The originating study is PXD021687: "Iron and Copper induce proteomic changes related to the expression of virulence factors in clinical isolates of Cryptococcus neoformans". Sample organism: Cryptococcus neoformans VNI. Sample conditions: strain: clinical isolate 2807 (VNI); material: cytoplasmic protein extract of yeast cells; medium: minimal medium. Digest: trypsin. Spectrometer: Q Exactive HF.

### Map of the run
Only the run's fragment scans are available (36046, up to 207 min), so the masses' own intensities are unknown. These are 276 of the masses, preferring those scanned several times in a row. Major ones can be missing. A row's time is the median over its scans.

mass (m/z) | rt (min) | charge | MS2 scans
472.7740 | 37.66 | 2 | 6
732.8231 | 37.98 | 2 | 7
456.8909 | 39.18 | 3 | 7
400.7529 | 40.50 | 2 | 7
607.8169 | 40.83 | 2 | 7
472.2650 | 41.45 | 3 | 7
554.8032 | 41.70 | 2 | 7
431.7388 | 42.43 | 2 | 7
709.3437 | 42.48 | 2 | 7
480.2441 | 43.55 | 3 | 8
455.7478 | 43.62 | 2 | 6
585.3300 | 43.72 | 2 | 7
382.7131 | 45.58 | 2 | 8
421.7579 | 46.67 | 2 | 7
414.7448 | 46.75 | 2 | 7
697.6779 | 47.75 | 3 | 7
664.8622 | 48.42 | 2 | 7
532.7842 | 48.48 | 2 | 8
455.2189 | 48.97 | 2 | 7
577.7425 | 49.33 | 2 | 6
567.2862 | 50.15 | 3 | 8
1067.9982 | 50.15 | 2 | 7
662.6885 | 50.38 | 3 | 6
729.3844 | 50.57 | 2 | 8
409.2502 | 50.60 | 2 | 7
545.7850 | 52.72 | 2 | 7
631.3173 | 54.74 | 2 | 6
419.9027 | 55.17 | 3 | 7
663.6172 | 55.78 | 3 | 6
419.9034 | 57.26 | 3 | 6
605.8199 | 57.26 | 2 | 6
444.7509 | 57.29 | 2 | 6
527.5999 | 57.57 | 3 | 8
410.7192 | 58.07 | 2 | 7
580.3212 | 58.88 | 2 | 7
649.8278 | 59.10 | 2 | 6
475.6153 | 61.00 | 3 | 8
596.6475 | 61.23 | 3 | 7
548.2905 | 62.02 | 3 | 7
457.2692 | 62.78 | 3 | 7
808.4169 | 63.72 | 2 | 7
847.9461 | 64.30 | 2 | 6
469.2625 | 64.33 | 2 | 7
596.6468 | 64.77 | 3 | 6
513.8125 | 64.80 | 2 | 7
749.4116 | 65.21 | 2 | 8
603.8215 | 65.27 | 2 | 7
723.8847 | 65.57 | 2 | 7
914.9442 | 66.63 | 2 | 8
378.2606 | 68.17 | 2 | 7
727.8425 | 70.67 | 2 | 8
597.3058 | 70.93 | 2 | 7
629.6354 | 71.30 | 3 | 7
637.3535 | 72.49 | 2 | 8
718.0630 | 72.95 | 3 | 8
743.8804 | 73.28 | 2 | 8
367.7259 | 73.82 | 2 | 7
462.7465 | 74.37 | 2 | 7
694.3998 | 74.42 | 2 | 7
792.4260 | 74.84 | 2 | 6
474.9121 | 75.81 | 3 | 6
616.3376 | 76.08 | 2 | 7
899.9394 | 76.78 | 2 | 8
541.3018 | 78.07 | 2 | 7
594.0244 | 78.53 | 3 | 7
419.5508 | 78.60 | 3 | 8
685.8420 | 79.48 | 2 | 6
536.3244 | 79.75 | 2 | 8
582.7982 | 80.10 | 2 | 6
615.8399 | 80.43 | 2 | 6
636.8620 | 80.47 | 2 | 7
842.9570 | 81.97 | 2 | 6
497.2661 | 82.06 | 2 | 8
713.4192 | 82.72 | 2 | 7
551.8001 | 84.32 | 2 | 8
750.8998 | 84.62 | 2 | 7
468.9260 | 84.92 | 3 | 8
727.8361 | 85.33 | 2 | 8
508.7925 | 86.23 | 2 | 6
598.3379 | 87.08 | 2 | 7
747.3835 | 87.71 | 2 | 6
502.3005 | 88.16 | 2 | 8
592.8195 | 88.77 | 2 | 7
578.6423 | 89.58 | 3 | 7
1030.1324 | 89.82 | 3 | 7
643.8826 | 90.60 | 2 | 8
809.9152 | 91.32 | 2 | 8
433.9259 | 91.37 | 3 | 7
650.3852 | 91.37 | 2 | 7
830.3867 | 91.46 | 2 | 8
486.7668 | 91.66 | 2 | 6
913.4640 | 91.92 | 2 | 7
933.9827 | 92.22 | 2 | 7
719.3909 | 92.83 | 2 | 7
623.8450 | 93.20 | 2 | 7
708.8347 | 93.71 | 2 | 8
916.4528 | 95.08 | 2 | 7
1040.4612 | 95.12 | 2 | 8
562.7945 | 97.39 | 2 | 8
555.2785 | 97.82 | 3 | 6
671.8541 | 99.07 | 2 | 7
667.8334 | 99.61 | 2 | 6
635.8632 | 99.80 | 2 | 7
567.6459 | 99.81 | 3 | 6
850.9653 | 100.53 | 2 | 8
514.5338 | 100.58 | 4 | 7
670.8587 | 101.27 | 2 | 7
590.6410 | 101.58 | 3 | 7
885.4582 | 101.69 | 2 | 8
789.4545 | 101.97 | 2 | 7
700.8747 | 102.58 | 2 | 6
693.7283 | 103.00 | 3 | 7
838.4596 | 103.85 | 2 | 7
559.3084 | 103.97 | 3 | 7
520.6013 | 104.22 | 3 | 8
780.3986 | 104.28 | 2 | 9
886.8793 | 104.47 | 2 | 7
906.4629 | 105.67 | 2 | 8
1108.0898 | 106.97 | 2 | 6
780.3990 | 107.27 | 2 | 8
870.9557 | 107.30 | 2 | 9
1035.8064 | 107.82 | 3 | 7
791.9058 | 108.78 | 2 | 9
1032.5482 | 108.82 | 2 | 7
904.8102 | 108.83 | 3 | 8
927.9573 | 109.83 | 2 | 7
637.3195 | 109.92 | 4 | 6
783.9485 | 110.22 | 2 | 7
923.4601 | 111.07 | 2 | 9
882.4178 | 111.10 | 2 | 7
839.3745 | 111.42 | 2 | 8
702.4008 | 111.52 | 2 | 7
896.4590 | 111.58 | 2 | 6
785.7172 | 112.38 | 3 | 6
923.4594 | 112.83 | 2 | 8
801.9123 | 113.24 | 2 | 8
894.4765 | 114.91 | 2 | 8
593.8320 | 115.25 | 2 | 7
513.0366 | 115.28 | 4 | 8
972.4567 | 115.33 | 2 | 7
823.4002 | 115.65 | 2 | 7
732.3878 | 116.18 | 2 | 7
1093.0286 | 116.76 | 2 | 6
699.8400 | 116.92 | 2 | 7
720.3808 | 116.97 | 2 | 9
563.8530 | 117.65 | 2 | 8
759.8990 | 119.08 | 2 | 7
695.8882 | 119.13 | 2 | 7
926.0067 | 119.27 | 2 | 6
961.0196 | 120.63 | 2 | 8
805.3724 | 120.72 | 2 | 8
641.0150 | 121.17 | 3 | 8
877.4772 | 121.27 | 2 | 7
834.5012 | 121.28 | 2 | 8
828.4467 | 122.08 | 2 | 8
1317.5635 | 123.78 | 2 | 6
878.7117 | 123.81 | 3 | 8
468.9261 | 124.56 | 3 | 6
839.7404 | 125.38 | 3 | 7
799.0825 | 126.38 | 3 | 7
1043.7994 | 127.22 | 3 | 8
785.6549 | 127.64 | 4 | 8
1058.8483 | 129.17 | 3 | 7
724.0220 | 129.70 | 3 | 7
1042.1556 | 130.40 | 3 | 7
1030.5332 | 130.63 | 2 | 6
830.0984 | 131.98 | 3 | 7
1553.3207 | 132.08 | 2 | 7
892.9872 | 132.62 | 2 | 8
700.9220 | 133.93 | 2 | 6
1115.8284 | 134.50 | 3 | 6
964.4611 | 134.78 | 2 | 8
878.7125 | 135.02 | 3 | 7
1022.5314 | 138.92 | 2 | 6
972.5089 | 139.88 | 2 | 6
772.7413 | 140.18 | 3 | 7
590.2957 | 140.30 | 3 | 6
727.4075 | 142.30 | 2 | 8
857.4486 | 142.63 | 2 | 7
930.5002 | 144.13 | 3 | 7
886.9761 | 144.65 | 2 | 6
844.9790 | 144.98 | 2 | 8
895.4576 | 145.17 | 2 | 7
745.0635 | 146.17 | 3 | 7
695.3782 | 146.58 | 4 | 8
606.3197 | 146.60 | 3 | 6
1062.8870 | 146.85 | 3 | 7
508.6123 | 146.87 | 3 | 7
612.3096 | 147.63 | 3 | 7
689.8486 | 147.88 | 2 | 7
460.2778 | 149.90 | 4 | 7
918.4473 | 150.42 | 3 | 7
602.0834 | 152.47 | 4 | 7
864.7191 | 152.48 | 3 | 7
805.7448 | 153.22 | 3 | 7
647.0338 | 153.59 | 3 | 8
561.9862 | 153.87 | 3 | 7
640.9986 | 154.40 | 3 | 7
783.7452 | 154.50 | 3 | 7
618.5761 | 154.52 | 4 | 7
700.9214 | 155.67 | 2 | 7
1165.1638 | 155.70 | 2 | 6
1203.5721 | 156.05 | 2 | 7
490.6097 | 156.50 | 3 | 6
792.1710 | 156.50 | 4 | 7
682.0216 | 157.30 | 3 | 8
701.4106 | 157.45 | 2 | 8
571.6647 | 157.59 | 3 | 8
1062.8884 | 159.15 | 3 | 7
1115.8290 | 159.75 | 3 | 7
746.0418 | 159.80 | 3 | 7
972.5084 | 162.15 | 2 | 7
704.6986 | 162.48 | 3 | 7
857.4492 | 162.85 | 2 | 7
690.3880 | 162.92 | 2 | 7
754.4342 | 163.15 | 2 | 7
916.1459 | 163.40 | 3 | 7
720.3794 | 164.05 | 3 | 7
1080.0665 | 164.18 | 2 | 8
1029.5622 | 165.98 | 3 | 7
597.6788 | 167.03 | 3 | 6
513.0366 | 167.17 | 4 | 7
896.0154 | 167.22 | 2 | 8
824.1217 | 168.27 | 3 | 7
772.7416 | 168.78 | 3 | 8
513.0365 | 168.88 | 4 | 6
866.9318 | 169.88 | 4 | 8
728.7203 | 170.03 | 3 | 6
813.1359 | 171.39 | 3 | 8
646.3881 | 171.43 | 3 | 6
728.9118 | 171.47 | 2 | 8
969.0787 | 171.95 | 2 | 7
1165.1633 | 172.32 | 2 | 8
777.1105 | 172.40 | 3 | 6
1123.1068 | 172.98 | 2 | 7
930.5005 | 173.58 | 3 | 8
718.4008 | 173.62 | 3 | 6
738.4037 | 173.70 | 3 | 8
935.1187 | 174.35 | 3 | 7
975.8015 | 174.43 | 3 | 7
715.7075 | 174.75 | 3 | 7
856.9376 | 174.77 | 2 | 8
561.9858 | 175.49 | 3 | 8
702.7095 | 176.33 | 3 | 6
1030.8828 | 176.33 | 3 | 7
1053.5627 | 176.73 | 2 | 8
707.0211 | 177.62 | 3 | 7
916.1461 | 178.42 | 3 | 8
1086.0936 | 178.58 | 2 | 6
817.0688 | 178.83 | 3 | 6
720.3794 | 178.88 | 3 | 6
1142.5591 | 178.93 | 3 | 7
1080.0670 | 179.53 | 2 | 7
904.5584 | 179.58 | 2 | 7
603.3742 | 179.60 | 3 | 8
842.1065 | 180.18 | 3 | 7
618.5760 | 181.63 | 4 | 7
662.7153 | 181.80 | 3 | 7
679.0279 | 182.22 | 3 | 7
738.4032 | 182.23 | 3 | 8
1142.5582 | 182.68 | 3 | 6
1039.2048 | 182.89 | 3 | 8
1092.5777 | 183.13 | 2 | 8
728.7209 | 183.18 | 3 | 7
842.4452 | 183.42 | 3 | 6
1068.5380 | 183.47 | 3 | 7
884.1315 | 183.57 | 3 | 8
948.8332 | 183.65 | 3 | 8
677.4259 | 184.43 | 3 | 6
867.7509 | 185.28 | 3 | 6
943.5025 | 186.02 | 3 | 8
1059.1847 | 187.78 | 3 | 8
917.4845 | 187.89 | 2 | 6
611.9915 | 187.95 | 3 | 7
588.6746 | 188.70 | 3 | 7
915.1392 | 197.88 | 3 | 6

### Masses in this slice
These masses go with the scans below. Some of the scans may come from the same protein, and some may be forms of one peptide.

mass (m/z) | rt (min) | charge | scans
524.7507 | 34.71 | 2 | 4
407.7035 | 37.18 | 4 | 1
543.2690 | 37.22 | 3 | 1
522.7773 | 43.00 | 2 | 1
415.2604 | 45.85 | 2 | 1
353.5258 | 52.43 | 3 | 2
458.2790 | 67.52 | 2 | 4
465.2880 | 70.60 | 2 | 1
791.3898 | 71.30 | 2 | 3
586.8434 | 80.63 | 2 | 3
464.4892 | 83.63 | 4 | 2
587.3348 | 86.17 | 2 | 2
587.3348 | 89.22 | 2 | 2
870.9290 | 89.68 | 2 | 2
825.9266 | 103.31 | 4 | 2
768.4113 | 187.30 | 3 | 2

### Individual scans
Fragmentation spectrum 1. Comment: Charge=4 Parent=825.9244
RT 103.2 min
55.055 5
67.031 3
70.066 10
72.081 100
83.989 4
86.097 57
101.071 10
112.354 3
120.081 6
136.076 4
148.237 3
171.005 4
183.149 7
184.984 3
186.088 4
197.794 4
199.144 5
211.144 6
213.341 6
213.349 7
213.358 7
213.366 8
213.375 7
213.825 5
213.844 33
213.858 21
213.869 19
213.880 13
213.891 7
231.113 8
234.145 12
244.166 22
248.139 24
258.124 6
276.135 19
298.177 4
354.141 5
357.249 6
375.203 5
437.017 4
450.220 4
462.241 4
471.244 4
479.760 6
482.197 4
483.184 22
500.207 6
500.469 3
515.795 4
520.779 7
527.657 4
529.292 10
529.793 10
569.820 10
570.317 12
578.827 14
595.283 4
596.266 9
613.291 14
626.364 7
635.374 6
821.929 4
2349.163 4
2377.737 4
Labelled peaks: 234.145 [y2+ +SK]; 450.220 [y4+ +SE]; 613.291 [y5+ +Y]; 276.135 [b2+ +QF]; 375.203 [b3+ +V]; 479.760 [b8++]; 529.292 [b9++ +V]; 578.827 [b10++ +V]; 635.374 [b11++ +L]; 596.266 [y5-NH3+]; 258.124 [b2-H2O+]; 471.244 [b8-NH3++]; 520.779 [b9-NH3++]; 569.820 [b10-H2O++]; 570.317 [b10-NH3++]; 626.364 [b11-H2O++]; 101.071 [a1+]; 248.139 [a2+]; 183.149 [internal-LP-CO]; 199.144 [internal-VV]; 211.144 [internal-LP]; 298.177 [internal-PLS]; 70.066 [imm P]; 72.081 [imm V]; 86.097 [imm L/I]; 120.081 [imm F]; 136.076 [imm Y]; 529.793 [b9++ isotope]
Top candidate: QFVTRPTQVVLPLSPNHGIFGNDGLYSESK (prob. 0.90)

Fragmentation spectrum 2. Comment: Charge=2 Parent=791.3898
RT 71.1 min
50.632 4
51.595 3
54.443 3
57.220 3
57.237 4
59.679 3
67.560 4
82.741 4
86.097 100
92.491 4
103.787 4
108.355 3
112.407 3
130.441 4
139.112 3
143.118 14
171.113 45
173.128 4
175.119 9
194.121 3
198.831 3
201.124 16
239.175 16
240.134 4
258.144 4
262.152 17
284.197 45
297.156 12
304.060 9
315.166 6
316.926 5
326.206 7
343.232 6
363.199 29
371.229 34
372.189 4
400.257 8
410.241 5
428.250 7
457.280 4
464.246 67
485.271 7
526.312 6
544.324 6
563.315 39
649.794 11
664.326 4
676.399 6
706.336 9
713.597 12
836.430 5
Labelled peaks: 175.119 [y1+ +R]; 262.152 [y2+ +S]; 363.199 [y3+ +T]; 464.246 [y4+ +T]; 563.315 [y5+ +V]; 676.399 [y6+ +I]; 836.430 [y7+ +C[Carbamidomethyl]]; 649.794 [y12++]; 706.336 [y13++ +L]; 171.113 [b2+ +GL]; 284.197 [b3+ +L]; 371.229 [b4+ +S]; 428.250 [b5+ +G]; 485.271 [b6+ +G]; 410.241 [b5-H2O+]; 143.118 [a2+]; 343.232 [a4+]; 400.257 [a5+]; 457.280 [a6+]; 173.128 [internal-LS-CO]; 201.124 [internal-LS]; 240.134 [internal-LSG-H2O]; 258.144 [internal-LSG]; 315.166 [internal-LSGG]; 86.097 [imm L/I]
Top candidate: GLLSGGC[Carbamidomethyl]TC[Carbamidomethyl]IVTTSR (prob. 0.99)

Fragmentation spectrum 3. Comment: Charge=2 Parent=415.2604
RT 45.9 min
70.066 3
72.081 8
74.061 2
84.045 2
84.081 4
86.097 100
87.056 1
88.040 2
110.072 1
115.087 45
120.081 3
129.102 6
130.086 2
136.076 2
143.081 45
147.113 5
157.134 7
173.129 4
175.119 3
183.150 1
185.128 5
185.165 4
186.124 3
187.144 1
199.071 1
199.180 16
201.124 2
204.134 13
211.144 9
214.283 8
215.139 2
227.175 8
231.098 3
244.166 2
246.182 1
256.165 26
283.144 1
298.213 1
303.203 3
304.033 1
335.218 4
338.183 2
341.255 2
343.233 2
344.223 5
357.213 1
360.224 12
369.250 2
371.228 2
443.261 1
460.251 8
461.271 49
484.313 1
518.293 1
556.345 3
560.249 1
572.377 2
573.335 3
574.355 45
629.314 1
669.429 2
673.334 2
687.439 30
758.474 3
Labelled peaks: 147.113 [y1+ +K]; 204.134 [y2+ +G]; 303.203 [y3+ +V]; 360.224 [y4+ +G]; 461.271 [y5+ +T]; 574.355 [y6+ +L]; 687.439 [y7+ +L]; 344.223 [y7++]; 758.474 [y8+ +A]; 143.081 [b2+ +AA]; 256.165 [b3+ +L]; 369.250 [b4+ +L]; 129.102 [y1-H2O+]; 130.086 [y1-NH3+]; 186.124 [y2-H2O+]; 443.261 [y5-H2O+]; 556.345 [y6-H2O+]; 669.429 [y7-H2O+]; 335.218 [y7-H2O++]; 371.228 [y8-NH3++]; 115.087 [a2+]; 341.255 [a4+]; 157.134 [internal-AL-CO]; 185.128 [internal-AL]; 187.144 [internal-LT-CO]; 199.180 [internal-LL-CO]; 215.139 [internal-LT]; 227.175 [internal-LL]; 298.213 [internal-ALL]; 72.081 [imm V]; 74.061 [imm T]; 84.081 [imm K-NH3]; 86.097 [imm L/I]
Top candidate: AALLTGVGK (prob. 0.99)

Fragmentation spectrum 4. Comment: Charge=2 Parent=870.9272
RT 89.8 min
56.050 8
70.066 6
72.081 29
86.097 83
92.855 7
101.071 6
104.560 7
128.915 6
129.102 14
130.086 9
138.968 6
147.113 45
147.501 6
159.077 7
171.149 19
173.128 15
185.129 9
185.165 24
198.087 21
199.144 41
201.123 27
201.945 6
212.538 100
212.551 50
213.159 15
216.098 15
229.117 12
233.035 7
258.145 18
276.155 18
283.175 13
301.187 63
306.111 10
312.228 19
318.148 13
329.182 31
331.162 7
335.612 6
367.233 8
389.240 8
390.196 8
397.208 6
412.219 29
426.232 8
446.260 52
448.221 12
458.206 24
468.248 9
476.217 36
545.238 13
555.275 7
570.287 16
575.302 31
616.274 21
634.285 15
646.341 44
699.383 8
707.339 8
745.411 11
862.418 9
Labelled peaks: 147.113 [y1+ +K]; 276.155 [y2+ +E]; 389.240 [y3+ +L]; 446.260 [y4+ +G]; 575.302 [y5+ +E]; 646.341 [y6+ +A]; 745.411 [y7+ +V]; 159.077 [b2+ +GT]; 216.098 [b3+ +G]; 329.182 [b4+ +L]; 476.217 [b5+ +M[Oxidation]]; 634.285 [b7+ +SA]; 129.102 [y1-H2O+]; 130.086 [y1-NH3+]; 258.145 [y2-H2O+]; 198.087 [b3-H2O+]; 412.219 [b5-CH4SO+]; 458.206 [b5-H2O+]; 545.238 [b6-H2O+]; 570.287 [b7-CH4SO+]; 616.274 [b7-H2O+]; 301.187 [a4+]; 448.221 [a5+]; 862.418 [p-NH3++]; 306.111 [internal-M[Oxidation]SA]; 318.148 [internal-GLM[Oxidation]]; 72.081 [imm V]; 86.097 [imm L/I]
Top candidate: GTGLM[Oxidation]SATNFVAEGLEK (prob. 0.99)

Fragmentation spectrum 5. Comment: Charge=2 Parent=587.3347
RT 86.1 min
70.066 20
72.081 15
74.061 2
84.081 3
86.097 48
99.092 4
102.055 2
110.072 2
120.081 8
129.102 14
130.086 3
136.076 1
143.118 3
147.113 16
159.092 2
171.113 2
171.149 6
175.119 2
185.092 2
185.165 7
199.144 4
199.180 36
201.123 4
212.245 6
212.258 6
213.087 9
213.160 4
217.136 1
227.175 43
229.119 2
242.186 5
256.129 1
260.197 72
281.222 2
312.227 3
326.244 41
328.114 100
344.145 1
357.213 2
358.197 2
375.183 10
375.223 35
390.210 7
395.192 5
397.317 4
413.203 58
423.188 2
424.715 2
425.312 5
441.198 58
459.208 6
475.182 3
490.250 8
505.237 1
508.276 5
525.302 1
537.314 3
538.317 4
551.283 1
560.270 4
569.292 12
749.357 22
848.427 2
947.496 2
Labelled peaks: 175.119 [y1+ +R]; 390.210 [y4+ +GAS]; 505.237 [y5+ +N[Deamidated]]; 749.357 [y7+ +PF]; 375.183 [y7++]; 848.427 [y8+ +V]; 424.715 [y8++]; 947.496 [y9+ +V]; 227.175 [b2+ +LI]; 326.244 [b3+ +V]; 425.312 [b4+ +V]; 199.180 [a2+]; 397.317 [a4+]; 312.227 [internal-IVV]; 70.066 [imm P]; 72.081 [imm V]; 86.097 [imm L/I]; 120.081 [imm F]
Top candidate: LIVVPFN[Deamidated]GASR (prob. 0.99)

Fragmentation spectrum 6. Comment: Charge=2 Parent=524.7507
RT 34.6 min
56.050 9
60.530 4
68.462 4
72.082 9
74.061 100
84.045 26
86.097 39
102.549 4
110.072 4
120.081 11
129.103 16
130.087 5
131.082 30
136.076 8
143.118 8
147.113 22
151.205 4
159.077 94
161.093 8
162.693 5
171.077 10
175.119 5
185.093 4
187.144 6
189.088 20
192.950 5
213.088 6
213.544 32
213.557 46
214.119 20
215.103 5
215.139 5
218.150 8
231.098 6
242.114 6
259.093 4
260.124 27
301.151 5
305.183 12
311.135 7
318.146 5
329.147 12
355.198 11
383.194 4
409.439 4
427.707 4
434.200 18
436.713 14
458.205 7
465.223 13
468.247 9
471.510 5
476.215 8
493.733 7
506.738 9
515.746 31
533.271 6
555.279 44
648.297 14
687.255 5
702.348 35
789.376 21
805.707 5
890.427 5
Labelled peaks: 147.113 [y1+ +K]; 218.150 [y2+ +A]; 305.183 [y3+ +S]; 468.247 [y4+ +Y]; 555.279 [y5+ +S]; 702.348 [y6+ +F]; 789.376 [y7+ +S]; 890.427 [y8+ +T]; 159.077 [b2+ +TG]; 260.124 [b3+ +T]; 129.103 [y1-H2O+]; 130.087 [y1-NH3+]; 436.713 [y8-H2O++]; 465.223 [y9-H2O++]; 242.114 [b3-H2O+]; 329.147 [b4-H2O+]; 476.215 [b5-H2O+]; 74.061 [a1+]; 131.082 [a2+]; 515.746 [p-H2O++]; 161.093 [internal-TS-CO]; 171.077 [internal-TS-H2O]; 189.088 [internal-TS]; 120.081 [imm F]; 136.076 [imm Y]
Top candidate: TGTSFSYSAK (prob. 0.99)

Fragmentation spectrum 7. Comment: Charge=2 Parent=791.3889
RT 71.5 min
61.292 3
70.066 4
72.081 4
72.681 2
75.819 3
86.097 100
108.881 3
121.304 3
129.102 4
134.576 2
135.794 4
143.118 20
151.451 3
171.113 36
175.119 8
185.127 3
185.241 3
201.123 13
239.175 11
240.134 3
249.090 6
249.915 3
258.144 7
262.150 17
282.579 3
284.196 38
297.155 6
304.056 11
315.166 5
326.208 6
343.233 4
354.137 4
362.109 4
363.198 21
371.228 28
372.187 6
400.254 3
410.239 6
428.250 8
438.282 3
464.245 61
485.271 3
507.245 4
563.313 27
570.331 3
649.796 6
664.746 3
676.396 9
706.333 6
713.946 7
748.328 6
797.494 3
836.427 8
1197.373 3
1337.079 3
The same precursor as scan 2 and at about the same time. Shared peaks include that scan's y2+, y3+, y4+, y5+, y6+, y7+, y12++ and y13++.
Labelled peaks: 175.119 [y1+ +R]; 262.150 [y2+ +S]; 363.198 [y3+ +T]; 464.245 [y4+ +T]; 563.313 [y5+ +V]; 676.396 [y6+ +I]; 836.427 [y7+ +C[Carbamidomethyl]]; 649.796 [y12++]; 706.333 [y13++ +L]; 171.113 [b2+ +GL]; 284.196 [b3+ +L]; 371.228 [b4+ +S]; 428.250 [b5+ +G]; 485.271 [b6+ +G]; 410.239 [b5-H2O+]; 143.118 [a2+]; 343.233 [a4+]; 400.254 [a5+]; 201.123 [internal-LS]; 240.134 [internal-LSG-H2O]; 258.144 [internal-LSG]; 315.166 [internal-LSGG]; 72.081 [imm V]; 86.097 [imm L/I]
Top candidate: GLLSGGC[Carbamidomethyl]TC[Carbamidomethyl]IVTTSR (prob. 0.99)

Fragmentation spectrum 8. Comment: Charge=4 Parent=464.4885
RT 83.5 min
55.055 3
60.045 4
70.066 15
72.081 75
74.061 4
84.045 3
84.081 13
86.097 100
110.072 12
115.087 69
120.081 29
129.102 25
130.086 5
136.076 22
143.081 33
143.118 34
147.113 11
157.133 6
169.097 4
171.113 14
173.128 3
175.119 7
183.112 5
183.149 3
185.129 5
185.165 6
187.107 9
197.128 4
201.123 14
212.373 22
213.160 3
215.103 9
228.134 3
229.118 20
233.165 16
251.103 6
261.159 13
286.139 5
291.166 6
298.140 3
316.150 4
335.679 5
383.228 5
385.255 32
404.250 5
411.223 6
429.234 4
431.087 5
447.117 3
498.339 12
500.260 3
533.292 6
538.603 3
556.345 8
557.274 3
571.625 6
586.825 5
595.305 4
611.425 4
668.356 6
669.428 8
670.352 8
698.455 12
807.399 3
Labelled peaks: 147.113 [y1+ +K]; 74.061 [y1++]; 291.166 [y3+ +GS]; 404.250 [y4+ +I]; 533.292 [y5+ +E]; 670.352 [y6+ +H]; 335.679 [y6++]; 586.825 [y10++]; 668.356 [y11++ +Y]; 500.260 [y12+++ +Y]; 807.399 [y13++ +D]; 538.603 [y13+++]; 571.625 [y14+++ +V]; 595.305 [y15+++ +A]; 143.081 [b2+ +AA]; 129.102 [y1-H2O+]; 130.086 [y1-NH3+]; 115.087 [a2+]; 143.118 [internal-AV-CO]; 171.113 [internal-AV]; 187.107 [internal-VD-CO]; 215.103 [internal-VD]; 228.134 [internal-NI]; 233.165 [internal-IF-CO]; 261.159 [internal-IF]; 286.139 [internal-AVD]; 60.045 [imm S]; 72.081 [imm V]; 84.045 [imm E-H2O]; 84.081 [imm K-NH3]; 86.097 [imm L/I]; 110.072 [imm H]; 120.081 [imm F]; 136.076 [imm Y]
Top candidate: AAVDYYKNIFHEIGSK (prob. 0.99)

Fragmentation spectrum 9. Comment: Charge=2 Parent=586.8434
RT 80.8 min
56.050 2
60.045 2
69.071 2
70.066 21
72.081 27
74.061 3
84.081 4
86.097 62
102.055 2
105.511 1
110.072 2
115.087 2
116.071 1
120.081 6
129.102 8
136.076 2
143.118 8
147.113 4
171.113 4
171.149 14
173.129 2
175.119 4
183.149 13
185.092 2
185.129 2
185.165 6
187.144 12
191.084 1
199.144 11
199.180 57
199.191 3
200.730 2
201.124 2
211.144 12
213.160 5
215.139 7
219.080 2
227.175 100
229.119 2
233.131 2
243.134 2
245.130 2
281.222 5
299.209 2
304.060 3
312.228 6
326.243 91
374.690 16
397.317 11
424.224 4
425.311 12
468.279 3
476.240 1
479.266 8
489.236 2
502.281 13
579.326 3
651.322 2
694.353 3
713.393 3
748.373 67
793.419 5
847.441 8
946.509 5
Relative to scan 5, this peptide measures about 0.98 Da lighter. Recurring here: that scan's b2+, b3+, b4+ and y1+. Shifted by that mass, divided by the ion's charge: that scan's y7+ to 748.373, y7++ to 374.690, y8+ to 847.441, y8++ to 424.224, y9+ to 946.509.
Labelled peaks: 175.119 [y1+ +R]; 651.322 [y6+]; 748.373 [y7+ +P]; 374.690 [y7++]; 847.441 [y8+ +V]; 424.224 [y8++]; 946.509 [y9+ +V]; 227.175 [b2+ +LI]; 326.243 [b3+ +V]; 425.311 [b4+ +V]; 199.180 [a2+]; 397.317 [a4+]; 171.149 [internal-VV-CO]; 185.165 [internal-IV-CO]; 199.144 [internal-VV]; 213.160 [internal-IV]; 245.130 [internal-PF]; 312.228 [internal-IVV]; 60.045 [imm S]; 70.066 [imm P]; 72.081 [imm V]; 86.097 [imm L/I]; 120.081 [imm F]
Top candidate: LIVVPFNGASR (prob. 0.99)

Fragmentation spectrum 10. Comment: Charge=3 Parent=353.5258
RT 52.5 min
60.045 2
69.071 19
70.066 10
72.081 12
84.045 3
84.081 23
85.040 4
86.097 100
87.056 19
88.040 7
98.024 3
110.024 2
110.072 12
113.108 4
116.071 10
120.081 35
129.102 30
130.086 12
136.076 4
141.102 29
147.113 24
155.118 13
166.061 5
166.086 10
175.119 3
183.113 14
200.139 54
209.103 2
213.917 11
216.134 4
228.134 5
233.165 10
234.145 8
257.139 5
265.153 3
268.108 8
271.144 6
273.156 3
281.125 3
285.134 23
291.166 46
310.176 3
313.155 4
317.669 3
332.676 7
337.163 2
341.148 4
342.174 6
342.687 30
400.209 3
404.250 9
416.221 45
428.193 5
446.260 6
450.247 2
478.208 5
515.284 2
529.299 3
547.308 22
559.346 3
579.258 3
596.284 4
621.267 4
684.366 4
Relative to scan 8, this peptide measures about 796.37 Da lighter. Recurring here: that scan's y1+, y3+ and y4+.
Labelled peaks: 147.113 [y1+ +K]; 234.145 [y2+ +S]; 291.166 [y3+ +G]; 404.250 [y4+ +I]; 547.308 [y5+ +E[Methyl]]; 684.366 [y6+ +H]; 342.687 [y6++]; 416.221 [y7++ +F]; 228.134 [b2+ +NI]; 129.102 [y1-H2O+]; 130.086 [y1-NH3+]; 216.134 [y2-H2O+]; 273.156 [y3-H2O+]; 529.299 [y5-H2O+]; 265.153 [y5-H2O++]; 87.056 [a1+]; 200.139 [a2+]; 257.139 [internal-FH-CO]; 281.125 [internal-HE[Methyl]]; 285.134 [internal-FH]; 428.193 [internal-FHE[Methyl]]; 60.045 [imm S]; 84.081 [imm K-NH3]; 86.097 [imm L/I]; 110.072 [imm H]; 120.081 [imm F]
Top candidate: NIFHE[Methyl]IGSK (prob. 0.90)

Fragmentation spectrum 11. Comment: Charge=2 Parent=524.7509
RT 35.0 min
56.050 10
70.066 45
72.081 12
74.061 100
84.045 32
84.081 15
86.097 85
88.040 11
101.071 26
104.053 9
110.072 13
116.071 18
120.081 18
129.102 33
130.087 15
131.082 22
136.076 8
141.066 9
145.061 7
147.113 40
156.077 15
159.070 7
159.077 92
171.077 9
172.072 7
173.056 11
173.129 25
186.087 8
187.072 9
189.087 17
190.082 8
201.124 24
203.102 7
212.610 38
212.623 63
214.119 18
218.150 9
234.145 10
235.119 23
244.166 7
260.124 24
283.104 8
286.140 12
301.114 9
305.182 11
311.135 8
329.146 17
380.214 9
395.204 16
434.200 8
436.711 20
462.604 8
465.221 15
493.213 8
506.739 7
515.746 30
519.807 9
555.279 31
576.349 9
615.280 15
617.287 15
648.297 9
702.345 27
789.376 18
Same precursor as scan 6 and at about the same time. The peaks in common include scan 6's b2+, b3+, y1+, y2+, y3+, y5+, y6+ and y7+.
Labelled peaks: 147.113 [y1+ +K]; 218.150 [y2+ +A]; 305.182 [y3+ +S]; 555.279 [y5+ +SY]; 702.345 [y6+ +F]; 789.376 [y7+ +S]; 159.077 [b2+ +TG]; 260.124 [b3+ +T]; 129.102 [y1-H2O+]; 130.087 [y1-NH3+]; 201.124 [y2-NH3+]; 436.711 [y8-H2O++]; 465.221 [y9-H2O++]; 141.066 [b2-H2O+]; 329.146 [b4-H2O+]; 74.061 [a1+]; 131.082 [a2+]; 515.746 [p-H2O++]; 171.077 [internal-TS-H2O]; 189.087 [internal-TS]; 84.081 [imm K-NH3]; 120.081 [imm F]; 136.076 [imm Y]
Top candidate: TGTSFSYSAK (prob. 0.99)

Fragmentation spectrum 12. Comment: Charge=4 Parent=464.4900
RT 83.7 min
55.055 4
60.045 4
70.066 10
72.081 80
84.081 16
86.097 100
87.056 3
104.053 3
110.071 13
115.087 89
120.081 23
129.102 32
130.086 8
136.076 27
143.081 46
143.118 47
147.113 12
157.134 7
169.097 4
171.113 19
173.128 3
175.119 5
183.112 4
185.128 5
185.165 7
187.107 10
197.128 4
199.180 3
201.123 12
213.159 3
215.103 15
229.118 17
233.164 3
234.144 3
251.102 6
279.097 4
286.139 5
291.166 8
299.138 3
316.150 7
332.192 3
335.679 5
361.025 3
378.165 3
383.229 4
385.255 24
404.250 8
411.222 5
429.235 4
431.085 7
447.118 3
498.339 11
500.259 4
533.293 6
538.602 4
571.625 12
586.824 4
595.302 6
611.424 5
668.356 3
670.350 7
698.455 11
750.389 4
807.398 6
Same precursor as scan 8 and at about the same time. The peaks in common include that scan's y6++, y10++, y11++, y12+++, y13++, y13+++, y14+++ and y15+++.
Labelled peaks: 147.113 [y1+ +K]; 234.144 [y2+ +S]; 291.166 [y3+ +G]; 404.250 [y4+ +I]; 533.293 [y5+ +E]; 670.350 [y6+ +H]; 335.679 [y6++]; 586.824 [y10++]; 668.356 [y11++ +Y]; 500.259 [y12+++ +Y]; 807.398 [y13++ +D]; 538.602 [y13+++]; 571.625 [y14+++ +V]; 595.302 [y15+++ +A]; 143.081 [b2+ +AA]; 129.102 [y1-H2O+]; 130.086 [y1-NH3+]; 115.087 [a2+]; 143.118 [internal-AV-CO]; 171.113 [internal-AV]; 187.107 [internal-VD-CO]; 215.103 [internal-VD]; 251.102 [internal-DY-CO]; 279.097 [internal-DY]; 286.139 [internal-AVD]; 378.165 [internal-VDY]; 60.045 [imm S]; 72.081 [imm V]; 84.081 [imm K-NH3]; 86.097 [imm L/I]; 87.056 [imm N]; 110.071 [imm H]; 120.081 [imm F]; 136.076 [imm Y]
Top candidate: AAVDYYKNIFHEIGSK (prob. 0.99)

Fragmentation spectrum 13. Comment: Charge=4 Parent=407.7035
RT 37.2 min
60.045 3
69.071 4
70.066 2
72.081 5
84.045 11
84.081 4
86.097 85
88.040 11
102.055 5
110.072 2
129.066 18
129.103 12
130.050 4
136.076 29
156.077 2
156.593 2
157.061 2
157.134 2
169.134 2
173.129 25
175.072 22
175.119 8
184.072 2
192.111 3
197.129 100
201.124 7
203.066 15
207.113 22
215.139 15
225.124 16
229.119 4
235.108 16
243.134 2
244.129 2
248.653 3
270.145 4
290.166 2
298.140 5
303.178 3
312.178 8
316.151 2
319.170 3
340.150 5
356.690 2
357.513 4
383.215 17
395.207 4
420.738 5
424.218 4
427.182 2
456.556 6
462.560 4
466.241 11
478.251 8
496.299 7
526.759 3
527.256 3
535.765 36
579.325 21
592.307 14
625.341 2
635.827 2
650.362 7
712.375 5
Labelled peaks: 175.119 [y1+ +R]; 312.178 [y2+ +H]; 156.593 [y2++]; 383.215 [y3+ +A]; 192.111 [y3++]; 496.299 [y4+ +L]; 248.653 [y4++]; 625.341 [y5+ +E]; 712.375 [y6+ +S]; 356.690 [y6++]; 420.738 [y7++ +K]; 478.251 [y8++ +D]; 319.170 [y8+++]; 535.765 [y9++ +D]; 357.513 [y9+++]; 592.307 [y10++ +I]; 395.207 [y10+++]; 635.827 [y11++ +S]; 424.218 [y11+++]; 462.560 [y12+++ +D]; 243.134 [b2+ +EI]; 526.759 [y9-H2O++]; 527.256 [y9-NH3++]; 225.124 [b2-H2O+]; 340.150 [b3-H2O+]; 427.182 [b4-H2O+]; 102.055 [a1+]; 215.139 [a2+]; 173.129 [internal-SI-CO]; 175.072 [internal-DS-CO]; 201.124 [internal-SI]; 203.066 [internal-DS]; 229.119 [internal-ID]; 244.129 [internal-DK]; 298.140 [internal-IDS-H2O]; 316.151 [internal-IDS]; 60.045 [imm S]; 84.045 [imm E-H2O]; 84.081 [imm K-NH3]; 86.097 [imm L/I]; 88.040 [imm D]; 110.072 [imm H]
Top candidate: EIDSIDDKSELAHR (prob. 0.99)

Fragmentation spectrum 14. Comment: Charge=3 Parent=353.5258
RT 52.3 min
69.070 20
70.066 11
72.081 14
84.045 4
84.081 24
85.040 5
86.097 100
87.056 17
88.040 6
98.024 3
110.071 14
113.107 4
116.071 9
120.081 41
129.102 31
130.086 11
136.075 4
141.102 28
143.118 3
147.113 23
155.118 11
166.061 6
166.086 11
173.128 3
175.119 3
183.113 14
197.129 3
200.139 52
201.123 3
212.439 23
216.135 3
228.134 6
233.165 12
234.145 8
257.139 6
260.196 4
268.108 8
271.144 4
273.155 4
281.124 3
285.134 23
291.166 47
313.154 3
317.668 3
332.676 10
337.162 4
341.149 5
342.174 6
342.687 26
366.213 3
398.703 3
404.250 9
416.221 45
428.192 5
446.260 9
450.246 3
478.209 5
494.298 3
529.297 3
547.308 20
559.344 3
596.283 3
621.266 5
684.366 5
The same precursor as scan 10 and at about the same time. The peaks in common include that scan's y1+, y2+, y3+, y4+, y5+, y6+, y6++ and y7++.
Labelled peaks: 147.113 [y1+ +K]; 234.145 [y2+ +S]; 291.166 [y3+ +G]; 404.250 [y4+ +I]; 547.308 [y5+ +E[Methyl]]; 684.366 [y6+ +H]; 342.687 [y6++]; 416.221 [y7++ +F]; 228.134 [b2+ +NI]; 129.102 [y1-H2O+]; 130.086 [y1-NH3+]; 216.135 [y2-H2O+]; 273.155 [y3-H2O+]; 529.297 [y5-H2O+]; 87.056 [a1+]; 200.139 [a2+]; 257.139 [internal-FH-CO]; 281.124 [internal-HE[Methyl]]; 285.134 [internal-FH]; 428.192 [internal-FHE[Methyl]]; 84.081 [imm K-NH3]; 86.097 [imm L/I]; 110.071 [imm H]; 120.081 [imm F]
Top candidate: NIFHE[Methyl]IGSK (prob. 0.90)

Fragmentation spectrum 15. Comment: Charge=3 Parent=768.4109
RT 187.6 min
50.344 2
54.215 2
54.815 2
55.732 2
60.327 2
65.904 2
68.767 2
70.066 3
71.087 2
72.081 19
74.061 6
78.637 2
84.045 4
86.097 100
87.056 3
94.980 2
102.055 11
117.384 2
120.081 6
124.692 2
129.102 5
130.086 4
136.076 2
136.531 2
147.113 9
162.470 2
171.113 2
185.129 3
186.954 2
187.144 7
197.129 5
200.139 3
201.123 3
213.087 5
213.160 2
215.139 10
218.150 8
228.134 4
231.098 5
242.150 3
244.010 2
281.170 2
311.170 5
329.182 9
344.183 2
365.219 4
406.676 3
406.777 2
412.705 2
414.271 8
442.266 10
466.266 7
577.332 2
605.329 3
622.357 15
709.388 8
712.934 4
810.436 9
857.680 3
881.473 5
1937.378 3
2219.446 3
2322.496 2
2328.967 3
Labelled peaks: 147.113 [y1+ +K]; 74.061 [y1++]; 218.150 [y2+ +A]; 365.219 [y3+ +F]; 466.266 [y4+ +T]; 622.357 [y6+ +GV]; 709.388 [y7+ +S]; 810.436 [y8+ +T]; 881.473 [y9+ +A]; 215.139 [b2+ +LT]; 329.182 [b3+ +N]; 442.266 [b4+ +I]; 605.329 [b5+ +Y]; 129.102 [y1-H2O+]; 130.086 [y1-NH3+]; 200.139 [y2-H2O+]; 201.123 [y2-NH3+]; 197.129 [b2-H2O+]; 311.170 [b3-H2O+]; 187.144 [a2+]; 414.271 [a4+]; 577.332 [a5+]; 185.129 [internal-IA]; 213.087 [internal-TE-H2O]; 213.160 [internal-VL]; 228.134 [internal-NI]; 231.098 [internal-TE]; 344.183 [internal-LTE]; 72.081 [imm V]; 84.045 [imm E-H2O]; 86.097 [imm L/I]; 87.056 [imm N]; 102.055 [imm E]; 120.081 [imm F]; 136.076 [imm Y]
Top candidate: LTNIYFDVLTEIATSGVTFAK (prob. 0.99)

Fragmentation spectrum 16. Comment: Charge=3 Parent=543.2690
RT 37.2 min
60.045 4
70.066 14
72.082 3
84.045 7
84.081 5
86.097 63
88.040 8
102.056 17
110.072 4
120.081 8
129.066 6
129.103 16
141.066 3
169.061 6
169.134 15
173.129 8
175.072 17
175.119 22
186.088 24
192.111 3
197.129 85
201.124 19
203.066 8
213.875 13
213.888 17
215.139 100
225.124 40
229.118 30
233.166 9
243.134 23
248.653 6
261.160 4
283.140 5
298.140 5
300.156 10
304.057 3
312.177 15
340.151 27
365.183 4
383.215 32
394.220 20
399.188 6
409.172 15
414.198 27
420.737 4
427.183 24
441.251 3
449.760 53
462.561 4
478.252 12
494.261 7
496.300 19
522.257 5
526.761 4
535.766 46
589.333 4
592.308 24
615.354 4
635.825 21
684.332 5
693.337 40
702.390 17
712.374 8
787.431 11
Same neutral mass as scan 13, in a different charge state and at about the same time. Recurring here: that scan's y4++, y6+, y7++, y8++, y9++, y10++, y11++ and y12+++.
Labelled peaks: 175.119 [y1+ +R]; 312.177 [y2+ +H]; 383.215 [y3+ +A]; 192.111 [y3++]; 496.300 [y4+ +L]; 248.653 [y4++]; 712.374 [y6+ +SE]; 420.737 [y7++ +K]; 478.252 [y8++ +D]; 535.766 [y9++ +D]; 592.308 [y10++ +I]; 635.825 [y11++ +S]; 693.337 [y12++ +D]; 462.561 [y12+++]; 243.134 [b2+ +EI]; 526.761 [y9-H2O++]; 684.332 [y12-H2O++]; 225.124 [b2-H2O+]; 340.151 [b3-H2O+]; 427.183 [b4-H2O+]; 102.056 [a1+]; 215.139 [a2+]; 173.129 [internal-SI-CO]; 175.072 [internal-DS-CO]; 201.124 [internal-SI]; 203.066 [internal-DS]; 229.118 [internal-ID]; 60.045 [imm S]; 84.045 [imm E-H2O]; 84.081 [imm K-NH3]; 86.097 [imm L/I]; 88.040 [imm D]; 110.072 [imm H]
Top candidate: EIDSIDDKSELAHR (prob. 0.99)

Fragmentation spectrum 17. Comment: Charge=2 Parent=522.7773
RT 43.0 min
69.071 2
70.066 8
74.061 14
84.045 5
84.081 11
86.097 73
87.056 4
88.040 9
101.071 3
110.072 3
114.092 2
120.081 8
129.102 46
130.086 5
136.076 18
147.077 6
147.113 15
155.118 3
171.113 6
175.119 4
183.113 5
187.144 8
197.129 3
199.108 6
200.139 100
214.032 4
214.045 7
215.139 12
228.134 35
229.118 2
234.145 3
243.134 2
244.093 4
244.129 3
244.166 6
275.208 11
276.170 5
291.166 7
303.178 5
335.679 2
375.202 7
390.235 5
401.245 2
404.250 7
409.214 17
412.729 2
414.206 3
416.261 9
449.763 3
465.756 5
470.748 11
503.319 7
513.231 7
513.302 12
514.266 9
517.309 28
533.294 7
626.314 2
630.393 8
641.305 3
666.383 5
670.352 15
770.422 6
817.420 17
Compared with scan 10, the neutral mass is about 14.02 Da lighter. Shared peaks include that scan's b2+, y1+, y2+, y3+ and y4+. Moved by the same mass, divided by the ion's charge: that scan's y5+ to 533.294, y6+ to 670.352, y6++ to 335.679, y7++ to 409.214.
Labelled peaks: 147.113 [y1+ +K]; 234.145 [y2+ +S]; 291.166 [y3+ +G]; 404.250 [y4+ +I]; 533.294 [y5+ +E]; 670.352 [y6+ +H]; 335.679 [y6++]; 817.420 [y7+ +F]; 409.214 [y7++]; 465.756 [y8++ +I]; 228.134 [b2+ +NI]; 375.202 [b3+ +F]; 641.305 [b5+ +HE]; 129.102 [y1-H2O+]; 130.086 [y1-NH3+]; 87.056 [a1+]; 200.139 [a2+]; 514.266 [p-NH3++]; 171.113 [internal-IG]; 215.139 [internal-EI-CO]; 243.134 [internal-EI]; 84.045 [imm E-H2O]; 84.081 [imm K-NH3]; 86.097 [imm L/I]; 110.072 [imm H]; 120.081 [imm F]
Top candidate: NIFHEIGSK (prob. 0.99)

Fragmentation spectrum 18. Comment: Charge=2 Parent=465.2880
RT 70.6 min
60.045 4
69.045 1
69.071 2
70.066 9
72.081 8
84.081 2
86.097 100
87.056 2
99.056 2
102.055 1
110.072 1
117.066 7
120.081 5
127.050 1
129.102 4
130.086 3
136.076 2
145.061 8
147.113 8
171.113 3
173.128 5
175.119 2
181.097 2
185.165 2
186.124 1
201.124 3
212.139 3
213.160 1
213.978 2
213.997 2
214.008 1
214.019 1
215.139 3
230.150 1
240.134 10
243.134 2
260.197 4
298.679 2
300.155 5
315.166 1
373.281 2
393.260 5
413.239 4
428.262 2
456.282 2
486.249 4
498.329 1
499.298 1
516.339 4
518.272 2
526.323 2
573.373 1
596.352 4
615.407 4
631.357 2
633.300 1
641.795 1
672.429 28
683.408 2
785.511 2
Labelled peaks: 147.113 [y1+ +K]; 260.197 [y2+ +L]; 373.281 [y3+ +I]; 516.339 [y4+ +E[Methyl]]; 615.407 [y5+ +V]; 672.429 [y6+ +G]; 785.511 [y7+ +I]; 393.260 [y7++]; 145.061 [b2+ +GS]; 315.166 [b4+ +IG]; 129.102 [y1-H2O+]; 130.086 [y1-NH3+]; 498.329 [y4-H2O+]; 428.262 [y8-NH3++]; 127.050 [b2-H2O+]; 240.134 [b3-H2O+]; 117.066 [a2+]; 230.150 [a3+]; 456.282 [p-H2O++]; 171.113 [internal-IG]; 173.128 [internal-SI-CO]; 201.124 [internal-SI]; 215.139 [internal-VE[Methyl]-CO]; 243.134 [internal-VE[Methyl]]; 300.155 [internal-GVE[Methyl]]; 413.239 [internal-IGVE[Methyl]]; 60.045 [imm S]; 72.081 [imm V]; 84.081 [imm K-NH3]; 86.097 [imm L/I]
Top candidate: GSIGVE[Methyl]ILK (prob. 0.90)

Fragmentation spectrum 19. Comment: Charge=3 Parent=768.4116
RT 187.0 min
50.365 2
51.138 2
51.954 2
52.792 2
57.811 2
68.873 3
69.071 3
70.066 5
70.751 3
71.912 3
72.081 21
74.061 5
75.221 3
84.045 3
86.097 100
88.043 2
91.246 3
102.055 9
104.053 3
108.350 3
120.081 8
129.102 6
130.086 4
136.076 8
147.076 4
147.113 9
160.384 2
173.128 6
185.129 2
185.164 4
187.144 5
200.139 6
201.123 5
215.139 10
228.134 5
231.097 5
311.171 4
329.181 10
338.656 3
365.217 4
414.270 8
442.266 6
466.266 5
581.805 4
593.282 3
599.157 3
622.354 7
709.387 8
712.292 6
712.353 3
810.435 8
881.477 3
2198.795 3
The same precursor as scan 15. The peaks in common include that scan's y1+, y1++, y3+, y4+, y6+, y7+, y8+ and y9+.
Labelled peaks: 147.113 [y1+ +K]; 74.061 [y1++]; 365.217 [y3+ +FA]; 466.266 [y4+ +T]; 622.354 [y6+ +GV]; 709.387 [y7+ +S]; 810.435 [y8+ +T]; 881.477 [y9+ +A]; 215.139 [b2+ +LT]; 329.181 [b3+ +N]; 442.266 [b4+ +I]; 129.102 [y1-H2O+]; 130.086 [y1-NH3+]; 200.139 [y2-H2O+]; 201.123 [y2-NH3+]; 311.171 [b3-H2O+]; 187.144 [a2+]; 414.270 [a4+]; 185.129 [internal-IA]; 228.134 [internal-NI]; 231.097 [internal-TE]; 72.081 [imm V]; 84.045 [imm E-H2O]; 86.097 [imm L/I]; 102.055 [imm E]; 120.081 [imm F]; 136.076 [imm Y]
Top candidate: LTNIYFDVLTEIATSGVTFAK (prob. 0.99)

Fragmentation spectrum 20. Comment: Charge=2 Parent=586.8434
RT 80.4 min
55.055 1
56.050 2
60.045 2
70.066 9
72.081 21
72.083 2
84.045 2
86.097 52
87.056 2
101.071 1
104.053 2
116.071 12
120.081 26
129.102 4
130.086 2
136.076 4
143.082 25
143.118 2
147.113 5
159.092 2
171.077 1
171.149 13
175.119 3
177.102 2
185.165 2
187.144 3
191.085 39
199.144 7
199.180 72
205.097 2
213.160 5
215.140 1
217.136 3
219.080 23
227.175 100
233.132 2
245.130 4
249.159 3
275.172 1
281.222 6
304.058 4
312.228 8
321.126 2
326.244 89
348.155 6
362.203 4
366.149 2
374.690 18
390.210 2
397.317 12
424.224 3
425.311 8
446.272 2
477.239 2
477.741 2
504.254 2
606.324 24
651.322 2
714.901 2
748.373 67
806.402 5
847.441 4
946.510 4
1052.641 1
Same precursor as scan 9 and at about the same time. Shared peaks include scan 9's b4+, y1+, y6+, y7+, y7++, y8+, y8++ and y9+.
Labelled peaks: 175.119 [y1+ +R]; 390.210 [y4+ +GAS]; 504.254 [y5+ +N]; 651.322 [y6+ +F]; 748.373 [y7+ +P]; 374.690 [y7++]; 847.441 [y8+ +V]; 424.224 [y8++]; 946.510 [y9+ +V]; 227.175 [b2+ +LI]; 326.244 [b3+ +V]; 425.311 [b4+ +V]; 199.180 [a2+]; 397.317 [a4+]; 171.149 [internal-VV-CO]; 185.165 [internal-IV-CO]; 199.144 [internal-VV]; 213.160 [internal-IV]; 245.130 [internal-PF]; 312.228 [internal-IVV]; 60.045 [imm S]; 70.066 [imm P]; 72.081 [imm V]; 86.097 [imm L/I]; 87.056 [imm N]; 120.081 [imm F]
Top candidate: LIVVPFNGASR (prob. 0.99)

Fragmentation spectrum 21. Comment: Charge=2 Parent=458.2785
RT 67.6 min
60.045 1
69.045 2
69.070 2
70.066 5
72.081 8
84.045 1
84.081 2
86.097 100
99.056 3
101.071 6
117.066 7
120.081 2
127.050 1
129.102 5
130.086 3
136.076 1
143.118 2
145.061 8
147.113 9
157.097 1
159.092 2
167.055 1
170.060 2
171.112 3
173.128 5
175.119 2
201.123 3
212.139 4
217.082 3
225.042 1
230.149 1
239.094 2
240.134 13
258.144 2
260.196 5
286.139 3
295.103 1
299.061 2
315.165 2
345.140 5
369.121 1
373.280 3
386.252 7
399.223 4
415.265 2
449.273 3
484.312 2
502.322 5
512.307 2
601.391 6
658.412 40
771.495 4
Relative to scan 18, the neutral mass is about 14.02 Da lighter. Shared peaks include scan 18's b2+, b4+, y1+, y2+ and y3+. Shifted by that mass, divided by the ion's charge: that scan's y4+ to 502.322, y5+ to 601.391, y6+ to 658.412, y7+ to 771.495, y7++ to 386.252.
Labelled peaks: 147.113 [y1+ +K]; 260.196 [y2+ +L]; 373.280 [y3+ +I]; 502.322 [y4+ +E]; 601.391 [y5+ +V]; 658.412 [y6+ +G]; 771.495 [y7+ +I]; 386.252 [y7++]; 145.061 [b2+ +GS]; 258.144 [b3+ +I]; 315.165 [b4+ +G]; 129.102 [y1-H2O+]; 130.086 [y1-NH3+]; 484.312 [y4-H2O+]; 127.050 [b2-H2O+]; 240.134 [b3-H2O+]; 117.066 [a2+]; 230.149 [a3+]; 449.273 [p-H2O++]; 143.118 [internal-IG-CO]; 157.097 [internal-GV]; 171.112 [internal-IG]; 173.128 [internal-SI-CO]; 201.123 [internal-SI]; 286.139 [internal-GVE]; 399.223 [internal-IGVE]; 60.045 [imm S]; 72.081 [imm V]; 84.045 [imm E-H2O]; 84.081 [imm K-NH3]; 86.097 [imm L/I]
Top candidate: GSIGVEILK (prob. 0.99)

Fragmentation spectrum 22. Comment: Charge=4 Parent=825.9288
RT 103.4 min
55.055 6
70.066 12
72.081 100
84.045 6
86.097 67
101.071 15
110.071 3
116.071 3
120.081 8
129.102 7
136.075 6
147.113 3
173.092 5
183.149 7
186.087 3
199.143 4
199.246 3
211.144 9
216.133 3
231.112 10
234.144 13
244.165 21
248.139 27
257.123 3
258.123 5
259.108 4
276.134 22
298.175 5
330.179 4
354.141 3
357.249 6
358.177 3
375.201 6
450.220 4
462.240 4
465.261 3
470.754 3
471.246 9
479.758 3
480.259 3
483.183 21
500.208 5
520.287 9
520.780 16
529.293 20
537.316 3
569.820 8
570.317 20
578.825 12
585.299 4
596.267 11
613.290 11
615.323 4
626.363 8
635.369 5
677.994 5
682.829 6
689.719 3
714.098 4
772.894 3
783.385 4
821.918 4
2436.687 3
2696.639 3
Same precursor as scan 1 and at about the same time. Recurring here: that scan's b3+, b8++, b9++, b10++, b11++, y2+, y4+ and y5+.
Labelled peaks: 147.113 [y1+ +K]; 234.144 [y2+ +S]; 450.220 [y4+ +SE]; 613.290 [y5+ +Y]; 783.385 [y7+ +GL]; 677.994 [y19+++]; 276.134 [b2+ +QF]; 375.201 [b3+ +V]; 479.758 [b8++]; 529.293 [b9++ +V]; 578.825 [b10++ +V]; 635.369 [b11++ +L]; 129.102 [y1-H2O+]; 216.133 [y2-H2O+]; 173.092 [y3-H2O++]; 258.123 [b2-H2O+]; 259.108 [b2-NH3+]; 358.177 [b3-NH3+]; 615.323 [b5-NH3+]; 470.754 [b8-H2O++]; 471.246 [b8-NH3++]; 520.287 [b9-H2O++]; 520.780 [b9-NH3++]; 569.820 [b10-H2O++]; 570.317 [b10-NH3++]; 626.363 [b11-H2O++]; 101.071 [a1+]; 248.139 [a2+]; 183.149 [internal-LP-CO]; 199.143 [internal-VV]; 211.144 [internal-LP]; 298.175 [internal-PLS]; 70.066 [imm P]; 72.081 [imm V]; 84.045 [imm E-H2O]; 86.097 [imm L/I]; 110.071 [imm H]; 120.081 [imm F]; 136.075 [imm Y]; 480.259 [b8++ isotope]
Top candidate: QFVTRPTQVVLPLSPNHGIFGNDGLYSESK (prob. 0.90)

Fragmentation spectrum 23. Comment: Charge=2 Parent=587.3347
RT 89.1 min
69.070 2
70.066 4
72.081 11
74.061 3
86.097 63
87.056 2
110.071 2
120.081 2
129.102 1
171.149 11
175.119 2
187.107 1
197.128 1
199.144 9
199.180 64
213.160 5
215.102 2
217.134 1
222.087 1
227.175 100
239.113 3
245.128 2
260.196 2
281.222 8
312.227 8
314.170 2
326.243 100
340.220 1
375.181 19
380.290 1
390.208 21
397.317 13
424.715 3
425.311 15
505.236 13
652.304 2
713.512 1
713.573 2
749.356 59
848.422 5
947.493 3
The same precursor as scan 5, but 3 min later. Shared peaks include that scan's y1+, y4+, y5+, y7+, y7++, y8+, y8++ and y9+.
Labelled peaks: 175.119 [y1+ +R]; 390.208 [y4+ +GAS]; 505.236 [y5+ +N[Deamidated]]; 652.304 [y6+ +F]; 749.356 [y7+ +P]; 375.181 [y7++]; 848.422 [y8+ +V]; 424.715 [y8++]; 947.493 [y9+ +V]; 227.175 [b2+ +LI]; 326.243 [b3+ +V]; 425.311 [b4+ +V]; 199.180 [a2+]; 397.317 [a4+]; 171.149 [internal-VV-CO]; 197.128 [internal-VP]; 199.144 [internal-VV]; 213.160 [internal-IV]; 217.134 [internal-PF-CO]; 245.128 [internal-PF]; 312.227 [internal-IVV]; 70.066 [imm P]; 72.081 [imm V]; 86.097 [imm L/I]; 120.081 [imm F]
Top candidate: LIVVPFN[Deamidated]GASR (prob. 0.99)

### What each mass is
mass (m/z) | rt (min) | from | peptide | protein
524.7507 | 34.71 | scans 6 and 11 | TGTSFSYSAK | Fatty acid synthase subunit alpha, fungi type (J9VSX5)
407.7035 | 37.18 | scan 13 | EIDSIDDKSELAHR | Fatty acid synthase subunit alpha, fungi type (J9VSX5)
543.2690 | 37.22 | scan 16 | EIDSIDDKSELAHR | Fatty acid synthase subunit alpha, fungi type (J9VSX5)
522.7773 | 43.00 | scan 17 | NIFHEIGSK | Fatty acid synthase subunit alpha, fungi type (J9VSX5)
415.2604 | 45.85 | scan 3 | AALLTGVGK | Fatty acid synthase subunit alpha, fungi type (J9VSX5)
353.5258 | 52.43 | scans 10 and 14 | NIFHE[Methyl]IGSK | Fatty acid synthase subunit alpha, fungi type (J9VSX5)
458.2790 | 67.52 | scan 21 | GSIGVEILK | Fatty acid synthase subunit alpha, fungi type (J9VSX5)
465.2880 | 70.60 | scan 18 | GSIGVE[Methyl]ILK | Fatty acid synthase subunit alpha, fungi type (J9VSX5)
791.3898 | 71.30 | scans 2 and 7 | GLLSGGC[Carbamidomethyl]TC[Carbamidomethyl]IVTTSR | Fatty acid synthase subunit alpha, fungi type (J9VSX5)
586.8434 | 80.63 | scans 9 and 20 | LIVVPFNGASR | Fatty acid synthase subunit alpha, fungi type (J9VSX5)
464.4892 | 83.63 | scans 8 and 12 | AAVDYYKNIFHEIGSK | Fatty acid synthase subunit alpha, fungi type (J9VSX5)
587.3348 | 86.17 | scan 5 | LIVVPFN[Deamidated]GASR | Fatty acid synthase subunit alpha, fungi type (J9VSX5)
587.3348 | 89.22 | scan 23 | LIVVPFN[Deamidated]GASR | Fatty acid synthase subunit alpha, fungi type (J9VSX5)
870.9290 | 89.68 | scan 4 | GTGLM[Oxidation]SATNFVAEGLEK | Fatty acid synthase subunit alpha, fungi type (J9VSX5)
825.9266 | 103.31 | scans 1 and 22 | QFVTRPTQVVLPLSPNHGIFGNDGLYSESK | Fatty acid synthase subunit alpha, fungi type (J9VSX5)
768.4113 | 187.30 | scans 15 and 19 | LTNIYFDVLTEIATSGVTFAK | Fatty acid synthase subunit alpha, fungi type (J9VSX5)

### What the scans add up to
- Scans 1, 2, 3, 4, 5, 6, 7, 8, 9, 10, 11, 12, 13, 14, 15, 16, 17, 18, 19, 20, 21, 22 and 23: 11 peptides of Fatty acid synthase subunit alpha, fungi type (CNAG_02100, J9VSX5). These scans cover residues 220-250, 252-284, 288-303, 307-317, 350-363, 384-413 and 444-460 of its 1438 residues.